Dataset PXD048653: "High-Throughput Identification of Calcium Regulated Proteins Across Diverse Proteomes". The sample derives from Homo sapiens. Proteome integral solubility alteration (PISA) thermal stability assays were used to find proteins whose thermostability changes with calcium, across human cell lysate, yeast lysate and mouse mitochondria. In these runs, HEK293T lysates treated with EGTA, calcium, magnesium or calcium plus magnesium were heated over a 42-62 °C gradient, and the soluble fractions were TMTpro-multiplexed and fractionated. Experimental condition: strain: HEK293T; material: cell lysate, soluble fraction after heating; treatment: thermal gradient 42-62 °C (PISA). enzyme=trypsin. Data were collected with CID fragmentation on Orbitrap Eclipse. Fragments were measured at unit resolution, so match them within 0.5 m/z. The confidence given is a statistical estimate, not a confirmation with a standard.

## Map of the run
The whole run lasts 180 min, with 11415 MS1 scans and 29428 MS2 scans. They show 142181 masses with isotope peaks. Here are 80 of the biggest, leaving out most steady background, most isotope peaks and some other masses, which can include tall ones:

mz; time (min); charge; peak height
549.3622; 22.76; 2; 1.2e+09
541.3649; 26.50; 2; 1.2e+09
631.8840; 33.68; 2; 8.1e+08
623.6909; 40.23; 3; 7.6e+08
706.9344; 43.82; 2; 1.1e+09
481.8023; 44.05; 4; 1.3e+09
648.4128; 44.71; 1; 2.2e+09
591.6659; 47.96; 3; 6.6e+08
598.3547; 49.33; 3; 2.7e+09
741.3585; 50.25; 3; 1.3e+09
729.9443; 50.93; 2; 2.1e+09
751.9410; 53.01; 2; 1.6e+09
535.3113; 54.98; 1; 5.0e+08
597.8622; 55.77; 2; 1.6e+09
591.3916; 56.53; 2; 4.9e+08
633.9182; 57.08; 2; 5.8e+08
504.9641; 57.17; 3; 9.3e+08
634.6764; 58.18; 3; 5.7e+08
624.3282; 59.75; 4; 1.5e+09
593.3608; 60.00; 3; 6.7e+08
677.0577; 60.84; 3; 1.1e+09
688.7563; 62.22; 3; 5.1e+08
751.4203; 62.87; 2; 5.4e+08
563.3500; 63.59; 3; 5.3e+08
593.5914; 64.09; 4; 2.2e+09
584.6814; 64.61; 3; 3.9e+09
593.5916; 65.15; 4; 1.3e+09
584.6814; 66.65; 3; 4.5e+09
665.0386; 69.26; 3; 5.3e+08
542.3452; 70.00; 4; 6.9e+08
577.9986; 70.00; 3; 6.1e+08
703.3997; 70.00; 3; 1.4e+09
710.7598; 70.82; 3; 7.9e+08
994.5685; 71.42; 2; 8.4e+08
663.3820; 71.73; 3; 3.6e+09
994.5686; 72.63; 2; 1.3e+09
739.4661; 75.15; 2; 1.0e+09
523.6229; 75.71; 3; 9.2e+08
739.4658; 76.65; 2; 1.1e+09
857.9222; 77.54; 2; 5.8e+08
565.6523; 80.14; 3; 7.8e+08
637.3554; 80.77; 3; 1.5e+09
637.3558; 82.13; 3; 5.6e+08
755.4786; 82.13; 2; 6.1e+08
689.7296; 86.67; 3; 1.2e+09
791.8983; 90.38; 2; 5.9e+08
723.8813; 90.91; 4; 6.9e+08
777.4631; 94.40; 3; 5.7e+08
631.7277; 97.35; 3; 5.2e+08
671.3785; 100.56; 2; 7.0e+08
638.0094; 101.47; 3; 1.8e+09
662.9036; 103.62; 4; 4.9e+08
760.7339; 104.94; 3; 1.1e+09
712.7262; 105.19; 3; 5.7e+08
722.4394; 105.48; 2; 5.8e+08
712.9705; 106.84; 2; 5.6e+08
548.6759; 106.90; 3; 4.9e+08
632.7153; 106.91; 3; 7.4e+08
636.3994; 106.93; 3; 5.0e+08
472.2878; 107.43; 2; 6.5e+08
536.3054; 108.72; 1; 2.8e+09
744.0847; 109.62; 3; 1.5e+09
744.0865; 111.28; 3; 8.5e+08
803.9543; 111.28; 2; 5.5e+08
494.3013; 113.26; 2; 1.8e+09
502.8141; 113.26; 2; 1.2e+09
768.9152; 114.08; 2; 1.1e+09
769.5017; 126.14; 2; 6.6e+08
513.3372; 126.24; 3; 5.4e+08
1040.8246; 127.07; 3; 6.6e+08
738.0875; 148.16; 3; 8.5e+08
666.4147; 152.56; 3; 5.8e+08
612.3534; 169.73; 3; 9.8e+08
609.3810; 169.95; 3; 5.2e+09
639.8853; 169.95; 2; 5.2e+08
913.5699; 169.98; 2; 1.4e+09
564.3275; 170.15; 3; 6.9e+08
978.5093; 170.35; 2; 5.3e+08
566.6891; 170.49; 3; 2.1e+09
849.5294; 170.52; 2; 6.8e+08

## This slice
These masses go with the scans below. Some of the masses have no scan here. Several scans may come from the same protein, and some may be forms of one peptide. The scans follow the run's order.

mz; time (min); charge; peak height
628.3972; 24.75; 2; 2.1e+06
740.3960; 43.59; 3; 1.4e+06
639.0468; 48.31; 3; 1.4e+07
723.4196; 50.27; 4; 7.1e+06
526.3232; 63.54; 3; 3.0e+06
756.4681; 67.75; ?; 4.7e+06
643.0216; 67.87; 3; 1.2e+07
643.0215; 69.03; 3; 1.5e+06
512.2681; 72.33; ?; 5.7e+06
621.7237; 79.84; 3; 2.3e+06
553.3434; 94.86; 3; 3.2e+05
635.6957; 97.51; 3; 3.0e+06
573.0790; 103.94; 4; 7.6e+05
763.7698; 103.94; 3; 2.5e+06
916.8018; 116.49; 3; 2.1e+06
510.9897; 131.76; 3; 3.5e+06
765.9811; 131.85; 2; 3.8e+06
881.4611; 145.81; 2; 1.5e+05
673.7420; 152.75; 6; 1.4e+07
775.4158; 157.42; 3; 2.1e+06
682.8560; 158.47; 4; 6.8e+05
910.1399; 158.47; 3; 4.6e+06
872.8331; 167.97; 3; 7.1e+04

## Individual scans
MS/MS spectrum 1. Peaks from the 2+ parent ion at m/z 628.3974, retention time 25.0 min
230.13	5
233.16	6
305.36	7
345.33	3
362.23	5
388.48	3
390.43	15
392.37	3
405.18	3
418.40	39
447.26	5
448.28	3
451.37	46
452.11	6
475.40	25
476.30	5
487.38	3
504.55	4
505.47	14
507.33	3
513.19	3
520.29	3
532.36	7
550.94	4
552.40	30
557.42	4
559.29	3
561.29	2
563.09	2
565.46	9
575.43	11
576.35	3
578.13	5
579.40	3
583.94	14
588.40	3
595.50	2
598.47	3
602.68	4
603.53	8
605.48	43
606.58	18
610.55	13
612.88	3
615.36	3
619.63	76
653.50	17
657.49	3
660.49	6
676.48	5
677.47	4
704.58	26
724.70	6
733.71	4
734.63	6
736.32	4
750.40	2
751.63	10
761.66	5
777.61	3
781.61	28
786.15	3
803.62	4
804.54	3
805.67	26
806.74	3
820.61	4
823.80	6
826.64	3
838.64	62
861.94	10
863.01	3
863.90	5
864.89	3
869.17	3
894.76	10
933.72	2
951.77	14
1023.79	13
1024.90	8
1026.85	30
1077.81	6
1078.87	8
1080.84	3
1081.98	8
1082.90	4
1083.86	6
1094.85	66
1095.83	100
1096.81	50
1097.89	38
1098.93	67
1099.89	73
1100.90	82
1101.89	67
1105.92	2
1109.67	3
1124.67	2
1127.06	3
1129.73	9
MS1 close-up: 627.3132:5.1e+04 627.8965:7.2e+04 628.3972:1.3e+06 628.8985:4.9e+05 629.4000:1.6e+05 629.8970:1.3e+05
Fragment ions:
619.63	precursor-H2O++
451.37	y1
552.40	y2
781.61	y5
704.58	b5
805.67	b6
475.40	b2
653.50	y3
575.43	a4
894.76	y6
603.53	b4
532.36	b3
362.23	b1
476.30	b2 isotope
676.48	a5
806.74	b6 isotope
Candidate: (+304.21)-GLGATTK(+304.21)
ID confidence: 0.95
Protein: Kinesin-like protein KIFC1 (KIFC1, Q9BW19)

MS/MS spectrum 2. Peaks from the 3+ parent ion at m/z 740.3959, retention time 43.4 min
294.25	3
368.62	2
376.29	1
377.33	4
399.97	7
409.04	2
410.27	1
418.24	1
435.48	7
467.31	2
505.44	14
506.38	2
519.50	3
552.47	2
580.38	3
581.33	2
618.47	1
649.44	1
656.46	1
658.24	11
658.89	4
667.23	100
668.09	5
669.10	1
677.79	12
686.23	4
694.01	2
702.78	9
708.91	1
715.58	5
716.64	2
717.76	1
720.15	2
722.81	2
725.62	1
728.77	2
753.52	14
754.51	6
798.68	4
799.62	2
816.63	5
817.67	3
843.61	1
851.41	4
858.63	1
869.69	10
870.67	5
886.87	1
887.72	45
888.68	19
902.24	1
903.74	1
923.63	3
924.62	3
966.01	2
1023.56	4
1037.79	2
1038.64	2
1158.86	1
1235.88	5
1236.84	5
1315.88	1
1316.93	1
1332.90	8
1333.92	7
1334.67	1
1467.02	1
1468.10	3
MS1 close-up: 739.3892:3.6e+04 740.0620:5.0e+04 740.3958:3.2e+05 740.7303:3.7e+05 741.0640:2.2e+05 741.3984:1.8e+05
Fragment ions:
667.23	y12++
887.72	b6
888.68	b6 isotope
505.44	b2
753.52	y6
677.79	b11++
658.24	y12-H2O++
869.69	b6-H2O
702.78	y13++
1332.90	y12
1333.92	y12 isotope
754.51	y6 isotope
1235.88	y11
816.63	b5
715.58	b4
870.67	b6-H2O isotope
1236.84	y11 isotope
377.33	y6++
798.68	b5-H2O
923.63	y8
817.67	b5 isotope
716.64	b4 isotope
1037.79	y9
506.38	b2 isotope
799.62	b5-H2O isotope
1038.64	y9 isotope
Candidate: (+304.21)-AEPLTAPPTNGLPHTQDR
ID confidence: 0.99
Protein: NHS-like protein 3 (NHSL3, Q9P206)

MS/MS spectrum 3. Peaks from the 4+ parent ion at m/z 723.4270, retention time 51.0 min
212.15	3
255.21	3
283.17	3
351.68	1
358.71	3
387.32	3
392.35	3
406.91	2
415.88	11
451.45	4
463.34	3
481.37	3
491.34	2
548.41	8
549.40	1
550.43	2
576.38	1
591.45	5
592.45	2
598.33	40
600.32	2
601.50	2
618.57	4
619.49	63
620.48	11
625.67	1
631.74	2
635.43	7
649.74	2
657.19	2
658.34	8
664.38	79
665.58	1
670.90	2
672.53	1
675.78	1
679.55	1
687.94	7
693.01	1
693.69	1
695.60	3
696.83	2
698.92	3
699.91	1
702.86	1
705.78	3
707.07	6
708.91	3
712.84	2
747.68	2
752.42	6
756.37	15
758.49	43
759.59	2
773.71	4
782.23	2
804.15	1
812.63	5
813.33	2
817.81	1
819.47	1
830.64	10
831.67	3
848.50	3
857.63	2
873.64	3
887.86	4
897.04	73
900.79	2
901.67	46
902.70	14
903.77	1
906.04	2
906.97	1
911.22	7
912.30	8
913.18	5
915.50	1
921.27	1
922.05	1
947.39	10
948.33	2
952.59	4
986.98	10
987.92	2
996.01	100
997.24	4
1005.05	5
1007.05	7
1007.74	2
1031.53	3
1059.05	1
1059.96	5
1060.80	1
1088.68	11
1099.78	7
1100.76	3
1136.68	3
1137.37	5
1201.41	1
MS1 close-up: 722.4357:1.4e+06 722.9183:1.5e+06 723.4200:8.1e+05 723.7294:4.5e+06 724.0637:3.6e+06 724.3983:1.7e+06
Fragment ions:
996.01	y16++
664.38	y16+++
897.04	y14++
619.49	b4
901.67	b8
758.49	y20+++
598.33	y14+++
756.37	y11++
902.70	b8 isotope
620.48	b4 isotope
415.88	b7++
947.39	y15++
986.98	y16-H2O++
830.64	b7
548.41	b3
1099.78	b10
1059.96	y18++
773.71	b6
873.64	a8
831.67	b7 isotope
1100.76	b10 isotope
392.35	b1
549.40	b3 isotope
Candidate: (+304.21)-SVGAPGGAPTPALGPSAPQK(+304.21)PLRR
ID confidence: 0.99
Protein: NHS-like protein 3 (NHSL3, Q9P206)

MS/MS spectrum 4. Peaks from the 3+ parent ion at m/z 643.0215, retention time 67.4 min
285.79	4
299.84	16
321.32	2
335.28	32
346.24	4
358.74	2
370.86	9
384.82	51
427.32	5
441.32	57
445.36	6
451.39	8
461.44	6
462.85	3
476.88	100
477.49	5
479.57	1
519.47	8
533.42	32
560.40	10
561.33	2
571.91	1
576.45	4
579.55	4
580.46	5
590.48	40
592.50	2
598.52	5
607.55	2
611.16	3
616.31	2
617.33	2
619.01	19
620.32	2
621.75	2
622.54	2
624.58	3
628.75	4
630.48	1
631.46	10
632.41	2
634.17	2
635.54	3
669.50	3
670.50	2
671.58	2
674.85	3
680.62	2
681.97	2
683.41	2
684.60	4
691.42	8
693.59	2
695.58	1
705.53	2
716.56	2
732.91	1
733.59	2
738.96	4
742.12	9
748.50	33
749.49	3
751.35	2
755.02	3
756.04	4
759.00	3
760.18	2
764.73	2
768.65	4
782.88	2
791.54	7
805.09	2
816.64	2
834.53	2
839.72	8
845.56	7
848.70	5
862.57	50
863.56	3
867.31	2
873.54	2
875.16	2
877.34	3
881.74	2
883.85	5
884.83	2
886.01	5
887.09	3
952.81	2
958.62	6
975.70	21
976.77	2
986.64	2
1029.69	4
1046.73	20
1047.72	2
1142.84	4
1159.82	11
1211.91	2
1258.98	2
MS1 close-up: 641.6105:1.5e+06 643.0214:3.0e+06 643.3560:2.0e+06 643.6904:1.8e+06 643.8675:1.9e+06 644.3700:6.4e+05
Fragment ions:
476.88	b7++
441.32	b6++
384.82	b5++
862.57	y8
590.48	b9++
748.50	y7
533.42	b8++
335.28	b4++
975.70	y9
1046.73	y10
619.01	b10++
299.84	b3++
1159.82	y11
560.40	y5
742.12	b12++
839.72	b14-H2O++
691.42	y6
791.54	b13++
445.36	y4
461.44	b2
958.62	y9-NH3
848.70	b14++
598.52	b3
684.60	b11++
768.65	b5
863.56	y8 isotope
669.50	b4
749.49	y7 isotope
976.77	y9 isotope
1047.72	y10 isotope
561.33	y5 isotope
Candidate: (+304.21)-VGHAVLAINGMDVNGR
ID confidence: 0.99
Protein: Trafficking protein particle complex subunit 4 (TRAPPC4, Q9Y296)

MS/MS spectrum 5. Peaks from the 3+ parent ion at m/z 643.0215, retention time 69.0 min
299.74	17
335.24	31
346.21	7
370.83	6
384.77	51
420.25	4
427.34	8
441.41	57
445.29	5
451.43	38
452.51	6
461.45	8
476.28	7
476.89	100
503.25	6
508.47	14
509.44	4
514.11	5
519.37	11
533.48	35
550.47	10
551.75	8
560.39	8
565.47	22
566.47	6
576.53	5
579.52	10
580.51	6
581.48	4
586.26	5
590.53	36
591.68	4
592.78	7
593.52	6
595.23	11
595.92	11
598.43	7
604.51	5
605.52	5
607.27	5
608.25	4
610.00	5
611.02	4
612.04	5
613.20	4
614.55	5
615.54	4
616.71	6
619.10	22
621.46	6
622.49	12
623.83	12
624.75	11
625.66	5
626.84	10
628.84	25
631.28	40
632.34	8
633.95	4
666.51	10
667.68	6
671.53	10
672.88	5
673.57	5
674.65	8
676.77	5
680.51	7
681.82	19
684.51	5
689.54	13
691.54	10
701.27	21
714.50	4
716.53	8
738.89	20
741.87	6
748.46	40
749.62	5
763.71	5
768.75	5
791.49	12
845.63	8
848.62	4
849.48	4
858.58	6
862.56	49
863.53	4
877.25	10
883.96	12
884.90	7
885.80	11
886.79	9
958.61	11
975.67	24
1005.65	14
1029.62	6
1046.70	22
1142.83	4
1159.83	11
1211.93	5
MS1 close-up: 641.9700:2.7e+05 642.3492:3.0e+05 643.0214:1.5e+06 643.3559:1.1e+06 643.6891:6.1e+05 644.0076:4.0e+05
The same precursor as scan 4, but 2 min later. Shared peaks include that scan's y4, y5, y6, y7, y8, y9, y10 and y11.
Fragment ions:
476.89	b7++
441.41	b6++
384.77	b5++
862.56	y8
748.46	y7
590.53	b9++
533.48	b8++
335.24	b4++
975.67	y9
619.10	b10++
1046.70	y10
299.74	b3++
791.49	b13++
1159.83	y11
958.61	y9-NH3
691.54	y6
877.25	b15++
427.34	y4-H2O
560.39	y5
461.45	b2
598.43	b3
768.75	b5
684.51	b11++
749.62	y7 isotope
445.29	y4
863.53	y8 isotope
848.62	b14++
Candidate: (+304.21)-VGHAVLAINGMDVNGR
ID confidence: 0.99
Protein: Trafficking protein particle complex subunit 4 (TRAPPC4, Q9Y296)

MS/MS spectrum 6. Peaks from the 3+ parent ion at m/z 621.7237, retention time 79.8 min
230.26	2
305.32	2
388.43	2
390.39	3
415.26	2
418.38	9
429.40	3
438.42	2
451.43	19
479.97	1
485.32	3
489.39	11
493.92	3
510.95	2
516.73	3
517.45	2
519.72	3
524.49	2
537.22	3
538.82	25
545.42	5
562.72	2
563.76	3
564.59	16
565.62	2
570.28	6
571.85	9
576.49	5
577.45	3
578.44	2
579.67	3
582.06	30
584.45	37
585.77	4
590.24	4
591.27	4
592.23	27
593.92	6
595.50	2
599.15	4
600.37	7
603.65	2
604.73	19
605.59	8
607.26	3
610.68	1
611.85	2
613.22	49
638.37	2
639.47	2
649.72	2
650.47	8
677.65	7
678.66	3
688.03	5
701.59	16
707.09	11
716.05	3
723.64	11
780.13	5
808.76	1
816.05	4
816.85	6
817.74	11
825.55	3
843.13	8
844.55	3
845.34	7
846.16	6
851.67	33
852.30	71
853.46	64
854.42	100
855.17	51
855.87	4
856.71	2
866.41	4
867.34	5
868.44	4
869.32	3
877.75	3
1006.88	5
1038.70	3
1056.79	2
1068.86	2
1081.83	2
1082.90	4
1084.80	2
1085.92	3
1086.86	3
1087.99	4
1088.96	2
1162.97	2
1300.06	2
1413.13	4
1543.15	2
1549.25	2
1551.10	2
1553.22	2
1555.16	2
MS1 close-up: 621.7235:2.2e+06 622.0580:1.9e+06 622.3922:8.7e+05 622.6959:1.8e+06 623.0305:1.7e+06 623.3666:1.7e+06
Fragment ions:
582.06	y7++
451.43	y1
564.59	y2
701.59	b4
707.09	b10++
489.39	b2
723.64	y10++
418.38	b1
650.47	b9++
677.65	y3
593.92	b8++
688.03	y9++
1006.88	y6
1413.13	b10
493.92	b6++
429.40	b5++
390.39	a1
877.75	y5
678.66	y3 isotope
565.62	y2 isotope
Candidate: (+304.21)-LAPDRESLLLK(+304.21)
ID confidence: 0.99
Protein: Rho GTPase-activating protein 5 (ARHGAP5, Q13017)

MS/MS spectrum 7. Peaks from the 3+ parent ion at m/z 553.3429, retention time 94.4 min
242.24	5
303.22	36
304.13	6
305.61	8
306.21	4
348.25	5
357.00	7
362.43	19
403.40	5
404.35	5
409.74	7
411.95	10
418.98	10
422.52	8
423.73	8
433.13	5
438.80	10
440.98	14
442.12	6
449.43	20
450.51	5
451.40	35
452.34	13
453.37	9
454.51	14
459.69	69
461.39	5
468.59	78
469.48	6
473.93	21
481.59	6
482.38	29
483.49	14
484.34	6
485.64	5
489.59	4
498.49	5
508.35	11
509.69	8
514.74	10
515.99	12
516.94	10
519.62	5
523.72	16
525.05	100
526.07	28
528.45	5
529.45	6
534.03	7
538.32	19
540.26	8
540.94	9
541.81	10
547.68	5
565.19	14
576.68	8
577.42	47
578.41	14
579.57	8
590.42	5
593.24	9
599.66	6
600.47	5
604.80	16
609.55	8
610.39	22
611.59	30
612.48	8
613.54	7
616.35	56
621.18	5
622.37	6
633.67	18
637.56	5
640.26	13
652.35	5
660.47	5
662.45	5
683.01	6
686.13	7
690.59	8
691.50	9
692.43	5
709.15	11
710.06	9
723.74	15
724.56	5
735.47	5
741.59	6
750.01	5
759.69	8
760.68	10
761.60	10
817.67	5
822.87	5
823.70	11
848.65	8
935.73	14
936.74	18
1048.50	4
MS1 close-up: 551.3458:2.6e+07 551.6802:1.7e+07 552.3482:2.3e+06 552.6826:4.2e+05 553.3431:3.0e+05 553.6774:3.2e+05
Fragment ions:
525.05	y7++
451.40	y1
610.39	b3
538.32	y2
452.34	y1 isotope
691.50	b4-H2O
609.55	y3
348.25	a1
692.43	b4-H2O isotope
Candidate: (+304.21)-AFSVVIQASK(+304.21)
ID confidence: 0.55
Also possible: anything else (0.45)
Protein: snRNA-activating protein complex subunit 1 (SNAPC1, Q16533), if the peptide is right

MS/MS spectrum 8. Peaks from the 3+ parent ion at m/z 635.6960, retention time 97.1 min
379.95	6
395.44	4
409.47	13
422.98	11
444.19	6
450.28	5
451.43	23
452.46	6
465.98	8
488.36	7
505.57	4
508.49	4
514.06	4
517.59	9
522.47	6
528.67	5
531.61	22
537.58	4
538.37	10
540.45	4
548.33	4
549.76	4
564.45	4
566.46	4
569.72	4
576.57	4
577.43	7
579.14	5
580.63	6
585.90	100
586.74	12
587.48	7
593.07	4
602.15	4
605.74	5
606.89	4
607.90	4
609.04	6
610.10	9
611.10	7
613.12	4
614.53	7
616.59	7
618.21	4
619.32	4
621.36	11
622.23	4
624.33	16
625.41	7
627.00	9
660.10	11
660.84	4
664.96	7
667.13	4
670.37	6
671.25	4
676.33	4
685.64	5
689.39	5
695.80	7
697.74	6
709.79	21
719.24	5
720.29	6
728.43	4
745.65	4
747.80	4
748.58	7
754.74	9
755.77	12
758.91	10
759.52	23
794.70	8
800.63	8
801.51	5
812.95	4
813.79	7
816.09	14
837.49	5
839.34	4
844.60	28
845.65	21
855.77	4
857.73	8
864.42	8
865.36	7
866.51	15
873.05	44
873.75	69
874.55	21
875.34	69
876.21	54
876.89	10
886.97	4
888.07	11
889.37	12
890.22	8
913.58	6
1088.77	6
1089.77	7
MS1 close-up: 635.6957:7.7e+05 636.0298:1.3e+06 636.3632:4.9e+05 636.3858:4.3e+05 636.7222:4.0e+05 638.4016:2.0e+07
Fragment ions:
844.60	y7
531.61	b6++
709.79	b9++
409.47	b4++
422.98	y7++
660.10	b8++
758.91	b10++
587.48	y5
Candidate: (+304.21)-NRLELMPC(+57.02)VVLTR
ID confidence: 0.90
Protein: Msx2-interacting protein (SPEN, Q96T58)

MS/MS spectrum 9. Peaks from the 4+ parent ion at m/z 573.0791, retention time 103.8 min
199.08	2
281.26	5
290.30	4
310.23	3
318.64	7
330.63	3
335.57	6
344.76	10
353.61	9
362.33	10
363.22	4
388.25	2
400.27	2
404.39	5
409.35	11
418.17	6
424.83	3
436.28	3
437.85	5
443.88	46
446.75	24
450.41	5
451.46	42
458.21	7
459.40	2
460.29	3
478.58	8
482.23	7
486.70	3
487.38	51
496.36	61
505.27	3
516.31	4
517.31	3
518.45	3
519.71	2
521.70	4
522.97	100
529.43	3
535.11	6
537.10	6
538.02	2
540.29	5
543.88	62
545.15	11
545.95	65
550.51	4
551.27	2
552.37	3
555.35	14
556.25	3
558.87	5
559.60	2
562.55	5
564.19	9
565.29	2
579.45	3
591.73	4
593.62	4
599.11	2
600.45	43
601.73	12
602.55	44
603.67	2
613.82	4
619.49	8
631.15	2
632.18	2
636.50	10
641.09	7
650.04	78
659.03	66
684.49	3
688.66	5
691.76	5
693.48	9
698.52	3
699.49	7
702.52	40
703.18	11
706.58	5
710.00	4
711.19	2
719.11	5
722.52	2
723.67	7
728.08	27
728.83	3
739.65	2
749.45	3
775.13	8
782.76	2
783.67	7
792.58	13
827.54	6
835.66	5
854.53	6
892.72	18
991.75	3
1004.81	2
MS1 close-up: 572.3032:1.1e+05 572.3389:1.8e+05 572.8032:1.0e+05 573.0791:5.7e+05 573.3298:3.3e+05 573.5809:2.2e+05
Fragment ions:
650.04	y9++
659.03	b10++
545.95	b8++
543.88	y7++
487.38	y6++
443.88	y5++
602.55	b9++
600.45	y8++
451.46	y1
702.52	b11++
728.08	y11++
892.72	b6
792.58	y12++
636.50	y3
362.33	y4++
693.48	b11-H2O++
619.49	b3
775.13	b12-H2O++
723.67	y4
404.39	b1
835.66	b5
579.45	y2
518.45	b2
991.75	b7
Candidate: (+304.21)-VNTSEGVVLLSYSGQK(+304.21)
ID confidence: 0.99
Protein: Msx2-interacting protein (SPEN, Q96T58)

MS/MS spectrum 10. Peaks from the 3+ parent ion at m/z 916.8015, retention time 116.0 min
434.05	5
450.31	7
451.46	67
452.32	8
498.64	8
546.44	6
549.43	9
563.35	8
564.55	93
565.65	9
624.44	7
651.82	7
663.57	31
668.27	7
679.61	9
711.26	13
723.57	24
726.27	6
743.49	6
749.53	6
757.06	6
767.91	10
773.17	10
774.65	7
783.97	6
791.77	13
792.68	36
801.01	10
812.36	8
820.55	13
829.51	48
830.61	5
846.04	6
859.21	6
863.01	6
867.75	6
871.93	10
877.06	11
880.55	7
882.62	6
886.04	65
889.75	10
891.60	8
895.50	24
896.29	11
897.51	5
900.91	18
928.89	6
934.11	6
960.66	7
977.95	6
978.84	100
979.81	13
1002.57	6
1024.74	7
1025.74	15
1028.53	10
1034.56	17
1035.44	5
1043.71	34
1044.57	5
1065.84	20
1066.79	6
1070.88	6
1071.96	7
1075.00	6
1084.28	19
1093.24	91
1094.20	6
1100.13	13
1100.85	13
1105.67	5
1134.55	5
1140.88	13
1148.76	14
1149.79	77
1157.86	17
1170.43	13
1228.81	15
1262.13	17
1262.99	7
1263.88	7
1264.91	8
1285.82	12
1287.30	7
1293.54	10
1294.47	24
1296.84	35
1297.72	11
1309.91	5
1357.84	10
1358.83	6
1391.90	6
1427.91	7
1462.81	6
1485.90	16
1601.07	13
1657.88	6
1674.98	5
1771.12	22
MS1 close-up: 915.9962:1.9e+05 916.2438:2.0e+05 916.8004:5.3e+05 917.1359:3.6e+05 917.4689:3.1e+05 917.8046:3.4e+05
Fragment ions:
978.84	y6
564.55	y2
1093.24	b17++
451.46	y1
886.04	b13++
829.51	b12++
792.68	y4
1043.71	b16++
663.57	y3
895.50	b5-H2O
723.57	b4
1771.12	b13
1084.28	b17-H2O++
1157.86	b7
1034.56	b16-H2O++
1485.90	b10
1228.81	b8
1148.76	y8
820.55	b12-H2O++
979.81	y6 isotope
877.06	b13-H2O++
1028.53	b6
1357.84	b9
801.01	b11++
565.65	y2 isotope
679.61	b9++
774.65	y4-H2O
624.44	b3
960.66	y6-H2O
1657.88	b12
1358.83	b9 isotope
743.49	b10++
1391.90	y10
Candidate: (+304.21)-M(+15.99)ATVW(+3.99)DEAEQDGIGEEVLK(+304.21)
ID confidence: 0.85
Also possible: anything else (0.15)
Protein: 26S proteasome regulatory subunit 6A (PSMC3, P17980)

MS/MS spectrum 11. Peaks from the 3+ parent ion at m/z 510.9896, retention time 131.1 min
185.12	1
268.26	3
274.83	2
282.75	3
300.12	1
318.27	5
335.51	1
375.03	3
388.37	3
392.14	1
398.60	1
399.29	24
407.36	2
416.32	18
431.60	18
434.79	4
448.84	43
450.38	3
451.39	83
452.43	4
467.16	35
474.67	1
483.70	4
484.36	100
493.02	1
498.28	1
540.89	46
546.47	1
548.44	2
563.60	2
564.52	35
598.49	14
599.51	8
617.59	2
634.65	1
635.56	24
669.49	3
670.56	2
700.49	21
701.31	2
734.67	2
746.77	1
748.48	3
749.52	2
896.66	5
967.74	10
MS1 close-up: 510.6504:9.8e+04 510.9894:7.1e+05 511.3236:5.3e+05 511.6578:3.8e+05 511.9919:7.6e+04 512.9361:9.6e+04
Fragment ions:
484.36	b6++
451.39	y1
540.89	b7++
448.84	b5++
564.52	y2
635.56	y3
399.29	b4++
700.49	b3
416.32	y5++
967.74	b6
896.66	b5
318.27	y3++
452.43	y1 isotope
282.75	y2++
734.67	y4
701.31	b3 isotope
Candidate: (+304.21)-TFFPVALK(+304.21)
ID confidence: 0.99
Protein: Zinc finger C2HC domain-containing protein 1A (ZC2HC1A, Q96GY0)

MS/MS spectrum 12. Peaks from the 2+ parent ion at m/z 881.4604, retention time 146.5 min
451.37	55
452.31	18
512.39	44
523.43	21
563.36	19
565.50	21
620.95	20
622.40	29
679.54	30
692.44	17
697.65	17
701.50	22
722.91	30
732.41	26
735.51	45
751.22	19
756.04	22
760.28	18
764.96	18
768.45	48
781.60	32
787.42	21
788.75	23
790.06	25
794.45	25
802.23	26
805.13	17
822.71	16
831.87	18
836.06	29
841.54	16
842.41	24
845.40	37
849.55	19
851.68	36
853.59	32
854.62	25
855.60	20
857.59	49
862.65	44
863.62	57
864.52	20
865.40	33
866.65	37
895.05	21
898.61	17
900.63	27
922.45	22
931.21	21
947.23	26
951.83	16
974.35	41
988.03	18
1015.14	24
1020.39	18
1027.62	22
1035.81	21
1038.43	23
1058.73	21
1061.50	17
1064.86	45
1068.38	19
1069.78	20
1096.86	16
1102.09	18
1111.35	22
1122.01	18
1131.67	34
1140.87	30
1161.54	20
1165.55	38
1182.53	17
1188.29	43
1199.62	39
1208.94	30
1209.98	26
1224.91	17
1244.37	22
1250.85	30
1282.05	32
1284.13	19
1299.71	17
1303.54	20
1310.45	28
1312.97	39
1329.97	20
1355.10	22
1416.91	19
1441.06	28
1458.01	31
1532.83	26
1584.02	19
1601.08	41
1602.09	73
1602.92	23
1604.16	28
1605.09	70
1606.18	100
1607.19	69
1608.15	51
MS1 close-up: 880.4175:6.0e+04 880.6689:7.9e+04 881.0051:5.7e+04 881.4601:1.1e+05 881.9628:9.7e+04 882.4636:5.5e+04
Fragment ions: no assignments
Candidate: no peptide assigned

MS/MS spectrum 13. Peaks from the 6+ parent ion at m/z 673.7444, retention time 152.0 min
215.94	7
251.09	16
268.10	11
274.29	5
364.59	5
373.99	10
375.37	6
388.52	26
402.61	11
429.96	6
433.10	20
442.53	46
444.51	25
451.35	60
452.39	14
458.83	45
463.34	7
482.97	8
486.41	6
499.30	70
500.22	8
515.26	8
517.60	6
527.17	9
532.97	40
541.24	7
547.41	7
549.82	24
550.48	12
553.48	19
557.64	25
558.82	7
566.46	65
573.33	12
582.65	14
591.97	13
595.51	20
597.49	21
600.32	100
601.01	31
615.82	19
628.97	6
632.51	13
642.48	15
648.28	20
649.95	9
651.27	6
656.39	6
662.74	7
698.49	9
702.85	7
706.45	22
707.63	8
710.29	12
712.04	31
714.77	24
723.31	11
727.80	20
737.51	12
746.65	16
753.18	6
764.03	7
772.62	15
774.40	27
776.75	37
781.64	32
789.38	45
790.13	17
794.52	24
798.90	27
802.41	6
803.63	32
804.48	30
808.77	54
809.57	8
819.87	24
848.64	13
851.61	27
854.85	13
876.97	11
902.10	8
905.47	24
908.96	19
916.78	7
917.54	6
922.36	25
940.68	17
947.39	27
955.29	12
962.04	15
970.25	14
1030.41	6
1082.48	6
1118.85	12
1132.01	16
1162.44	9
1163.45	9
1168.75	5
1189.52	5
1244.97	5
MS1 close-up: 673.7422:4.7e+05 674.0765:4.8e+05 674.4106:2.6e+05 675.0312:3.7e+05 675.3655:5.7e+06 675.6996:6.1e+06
Fragment ions:
600.32	b3-H2O or y5++
499.30	y3++ or b2-H2O
451.35	y1
442.53	y2++
458.83	b6++
803.63	b5
746.65	b4
452.39	y1 isotope
955.29	y12++
649.95	y6++
916.78	b6
Candidate: (+304.21)-VLTQGINTPPVLVHNQLVLTPSIVTTNK(+304.21)K(+304.21)
ID confidence: 0.99
Protein: Msx2-interacting protein (SPEN, Q96T58)

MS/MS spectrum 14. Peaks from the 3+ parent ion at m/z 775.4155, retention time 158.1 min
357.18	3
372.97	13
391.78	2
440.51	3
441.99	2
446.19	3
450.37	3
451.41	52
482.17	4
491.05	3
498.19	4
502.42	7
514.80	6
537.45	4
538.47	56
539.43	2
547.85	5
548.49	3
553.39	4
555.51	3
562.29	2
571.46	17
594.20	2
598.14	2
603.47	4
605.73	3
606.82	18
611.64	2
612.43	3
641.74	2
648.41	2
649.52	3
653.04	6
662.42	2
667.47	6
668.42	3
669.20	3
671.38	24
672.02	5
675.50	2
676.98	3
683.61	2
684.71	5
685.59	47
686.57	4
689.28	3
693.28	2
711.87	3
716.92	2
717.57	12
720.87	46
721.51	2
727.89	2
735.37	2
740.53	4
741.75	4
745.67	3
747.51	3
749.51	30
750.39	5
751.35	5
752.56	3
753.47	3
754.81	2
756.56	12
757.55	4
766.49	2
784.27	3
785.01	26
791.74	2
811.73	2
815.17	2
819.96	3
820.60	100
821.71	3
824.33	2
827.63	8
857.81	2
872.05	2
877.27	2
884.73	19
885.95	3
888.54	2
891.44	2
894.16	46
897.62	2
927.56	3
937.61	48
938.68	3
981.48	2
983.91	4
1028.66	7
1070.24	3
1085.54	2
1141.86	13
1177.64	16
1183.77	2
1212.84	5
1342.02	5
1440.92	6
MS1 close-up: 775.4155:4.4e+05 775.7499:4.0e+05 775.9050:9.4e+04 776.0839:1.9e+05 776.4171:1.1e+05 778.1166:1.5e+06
Fragment ions:
820.60	b14++
538.47	y2
451.41	y1
937.61	b16++
685.59	y3
720.87	b11++
894.16	b15++
749.51	b12++
785.01	b13++
671.38	b10++
884.73	y6
606.82	b9++
571.46	b8++
1141.86	b8
756.56	y4
827.63	y5
1028.66	b7
1440.92	b11
1212.84	b9
757.55	y4 isotope
686.57	y3 isotope
897.62	b6
1183.77	y9
539.43	y2 isotope
Candidate: (+304.21)-STTTSDMIAEVGAAFSK(+304.21)
ID confidence: 0.99
Protein: ATP-dependent (S)-NAD(P)H-hydrate dehydratase (NAXD, Q8IW45)

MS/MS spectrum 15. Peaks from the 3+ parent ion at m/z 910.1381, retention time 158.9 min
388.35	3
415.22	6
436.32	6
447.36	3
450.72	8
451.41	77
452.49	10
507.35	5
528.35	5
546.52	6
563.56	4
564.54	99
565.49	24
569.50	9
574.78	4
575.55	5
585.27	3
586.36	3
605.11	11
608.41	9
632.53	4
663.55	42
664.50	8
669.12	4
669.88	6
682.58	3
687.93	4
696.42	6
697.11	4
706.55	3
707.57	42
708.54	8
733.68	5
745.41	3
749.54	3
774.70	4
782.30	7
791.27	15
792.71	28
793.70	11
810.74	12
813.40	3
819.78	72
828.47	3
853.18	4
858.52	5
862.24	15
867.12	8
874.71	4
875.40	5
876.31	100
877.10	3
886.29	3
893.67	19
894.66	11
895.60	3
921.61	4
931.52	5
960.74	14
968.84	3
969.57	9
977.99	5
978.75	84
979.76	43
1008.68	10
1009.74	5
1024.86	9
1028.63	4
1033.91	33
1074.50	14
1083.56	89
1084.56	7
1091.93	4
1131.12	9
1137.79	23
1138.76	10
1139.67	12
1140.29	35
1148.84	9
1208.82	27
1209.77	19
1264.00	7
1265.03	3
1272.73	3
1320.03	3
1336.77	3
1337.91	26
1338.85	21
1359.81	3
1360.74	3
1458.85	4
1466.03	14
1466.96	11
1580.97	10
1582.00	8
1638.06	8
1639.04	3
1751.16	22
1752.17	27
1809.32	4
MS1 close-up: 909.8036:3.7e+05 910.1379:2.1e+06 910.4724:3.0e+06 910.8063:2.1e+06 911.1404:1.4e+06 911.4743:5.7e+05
Against scan 10, the neutral mass is about 19.99 Da lighter. The peaks in common include scan 10's y1, y2, y3, y4, y6 and y8. Shifted by that mass: that scan's b6 to 1008.68, b7 to 1137.79, b8 to 1208.82, b9 to 1337.91, b10 to 1466.03.
Fragment ions:
876.31	b13++
564.54	y2
978.75	y6
451.41	y1
819.78	b12++
979.76	y6 isotope
663.55	y3
707.57	b4
1033.91	b16++
792.71	y4
1752.17	b13 isotope
1208.82	b8
1337.91	b9
565.49	y2 isotope
1137.79	b7
1751.16	b13
1338.85	b9 isotope
1209.77	b8 isotope
893.67	b5
791.27	b11++
1466.03	b10
1139.67	b18++
810.74	b12-H2O++
605.11	b8++
793.70	y4 isotope
894.66	b5 isotope
1466.96	b10 isotope
1008.68	b6
1580.97	b11
1138.76	b7 isotope
452.49	y1 isotope
608.41	b3
569.50	b7++
1148.84	y8
1024.86	b16-H2O++
1638.06	b12
664.50	y3 isotope
708.54	b4 isotope
1582.00	b11 isotope
1264.00	y9
436.32	b1
507.35	b2
1009.74	b6 isotope
733.68	b10++
921.61	y5
774.70	y4-H2O
632.53	y9++
1091.93	y7
1265.03	y9 isotope
1639.04	b12 isotope
Candidate: (+304.21)-MATVWDEAEQDGIGEEVLK(+304.21)
ID confidence: 0.99
Protein: 26S proteasome regulatory subunit 6A (PSMC3, P17980)

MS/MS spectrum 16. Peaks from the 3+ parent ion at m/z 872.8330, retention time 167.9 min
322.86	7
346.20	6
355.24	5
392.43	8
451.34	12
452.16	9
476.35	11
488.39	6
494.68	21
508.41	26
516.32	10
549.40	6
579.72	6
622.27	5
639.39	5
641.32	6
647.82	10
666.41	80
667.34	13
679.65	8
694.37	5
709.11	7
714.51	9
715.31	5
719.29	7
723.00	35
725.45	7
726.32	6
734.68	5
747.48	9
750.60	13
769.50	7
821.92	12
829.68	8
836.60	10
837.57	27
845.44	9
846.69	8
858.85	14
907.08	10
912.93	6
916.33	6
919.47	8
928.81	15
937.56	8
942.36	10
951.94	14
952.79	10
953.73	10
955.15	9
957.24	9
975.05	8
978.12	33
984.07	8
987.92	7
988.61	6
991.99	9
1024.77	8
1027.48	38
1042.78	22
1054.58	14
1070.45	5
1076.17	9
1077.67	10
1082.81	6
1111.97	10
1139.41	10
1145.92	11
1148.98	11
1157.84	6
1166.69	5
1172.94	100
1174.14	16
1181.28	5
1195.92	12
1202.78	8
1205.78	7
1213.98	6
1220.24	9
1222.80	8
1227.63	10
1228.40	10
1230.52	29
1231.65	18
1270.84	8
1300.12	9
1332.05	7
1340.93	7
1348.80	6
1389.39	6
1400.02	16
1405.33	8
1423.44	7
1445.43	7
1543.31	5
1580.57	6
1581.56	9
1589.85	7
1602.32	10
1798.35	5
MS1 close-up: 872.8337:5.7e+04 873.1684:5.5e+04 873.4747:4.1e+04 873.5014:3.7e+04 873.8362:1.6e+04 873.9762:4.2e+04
Fragment ions:
1172.94	y10
666.41	b6++
723.00	b7++
508.41	b3++
1174.14	y10 isotope
1400.02	y12
928.81	y8
1148.98	b15-H2O++
714.51	y6
845.44	b9++
392.43	a1
1332.05	b6
987.92	a3
488.39	y4
1157.84	b15++
Candidate: (+304.21)-DK(+304.21)YMANLPFTLILANQR
ID confidence: 0.95
Protein: Rho GTPase-activating protein 5 (ARHGAP5, Q13017)

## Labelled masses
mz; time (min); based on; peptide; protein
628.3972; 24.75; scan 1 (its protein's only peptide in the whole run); (+304.21)-GLGATTK(+304.21); KIFC1 (rests on one peptide)
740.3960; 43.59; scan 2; (+304.21)-AEPLTAPPTNGLPHTQDR; NHSL3
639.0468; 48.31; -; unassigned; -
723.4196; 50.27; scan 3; (+304.21)-SVGAPGGAPTPALGPSAPQK(+304.21)PLRR; NHSL3
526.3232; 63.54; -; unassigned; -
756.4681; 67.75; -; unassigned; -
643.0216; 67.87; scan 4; (+304.21)-VGHAVLAINGMDVNGR; TRAPPC4
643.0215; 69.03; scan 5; (+304.21)-VGHAVLAINGMDVNGR; TRAPPC4
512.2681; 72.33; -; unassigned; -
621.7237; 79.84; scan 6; (+304.21)-LAPDRESLLLK(+304.21); ARHGAP5
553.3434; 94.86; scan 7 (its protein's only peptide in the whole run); (+304.21)-AFSVVIQASK(+304.21) (uncertain); SNAPC1, if the peptide is right (rests on one peptide)
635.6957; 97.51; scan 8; (+304.21)-NRLELMPC(+57.02)VVLTR; SPEN
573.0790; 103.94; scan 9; (+304.21)-VNTSEGVVLLSYSGQK(+304.21); SPEN
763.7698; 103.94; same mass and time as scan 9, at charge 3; (+304.21)-VNTSEGVVLLSYSGQK(+304.21); SPEN
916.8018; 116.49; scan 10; (+304.21)-M(+15.99)ATVW(+3.99)DEAEQDGIGEEVLK(+304.21); PSMC3
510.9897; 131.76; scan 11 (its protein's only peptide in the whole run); (+304.21)-TFFPVALK(+304.21); ZC2HC1A (rests on one peptide)
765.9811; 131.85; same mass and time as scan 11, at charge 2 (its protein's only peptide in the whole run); (+304.21)-TFFPVALK(+304.21); ZC2HC1A (rests on one peptide)
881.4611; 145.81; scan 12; unassigned; -
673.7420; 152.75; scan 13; (+304.21)-VLTQGINTPPVLVHNQLVLTPSIVTTNK(+304.21)K(+304.21); SPEN
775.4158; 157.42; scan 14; (+304.21)-STTTSDMIAEVGAAFSK(+304.21); NAXD
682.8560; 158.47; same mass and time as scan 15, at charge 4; (+304.21)-MATVWDEAEQDGIGEEVLK(+304.21); PSMC3
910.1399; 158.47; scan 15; (+304.21)-MATVWDEAEQDGIGEEVLK(+304.21); PSMC3
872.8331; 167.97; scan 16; (+304.21)-DK(+304.21)YMANLPFTLILANQR; ARHGAP5

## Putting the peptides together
- Scans 2 and 3: 2 peptides of NHS-like protein 3 (NHSL3, Q9P206). These scans cover residues 832-855 and 985-1002 of its 1035 residues.
- Scans 6 and 16: 2 peptides of Rho GTPase-activating protein 5 (ARHGAP5, Q13017). These scans cover residues 534-544 and 688-704 of its 1502 residues.
- Scans 8, 9 and 13: 3 peptides of Msx2-interacting protein (SPEN, Q96T58). These scans cover residues 870-882, 2808-2823 and 2931-2959 of its 3664 residues.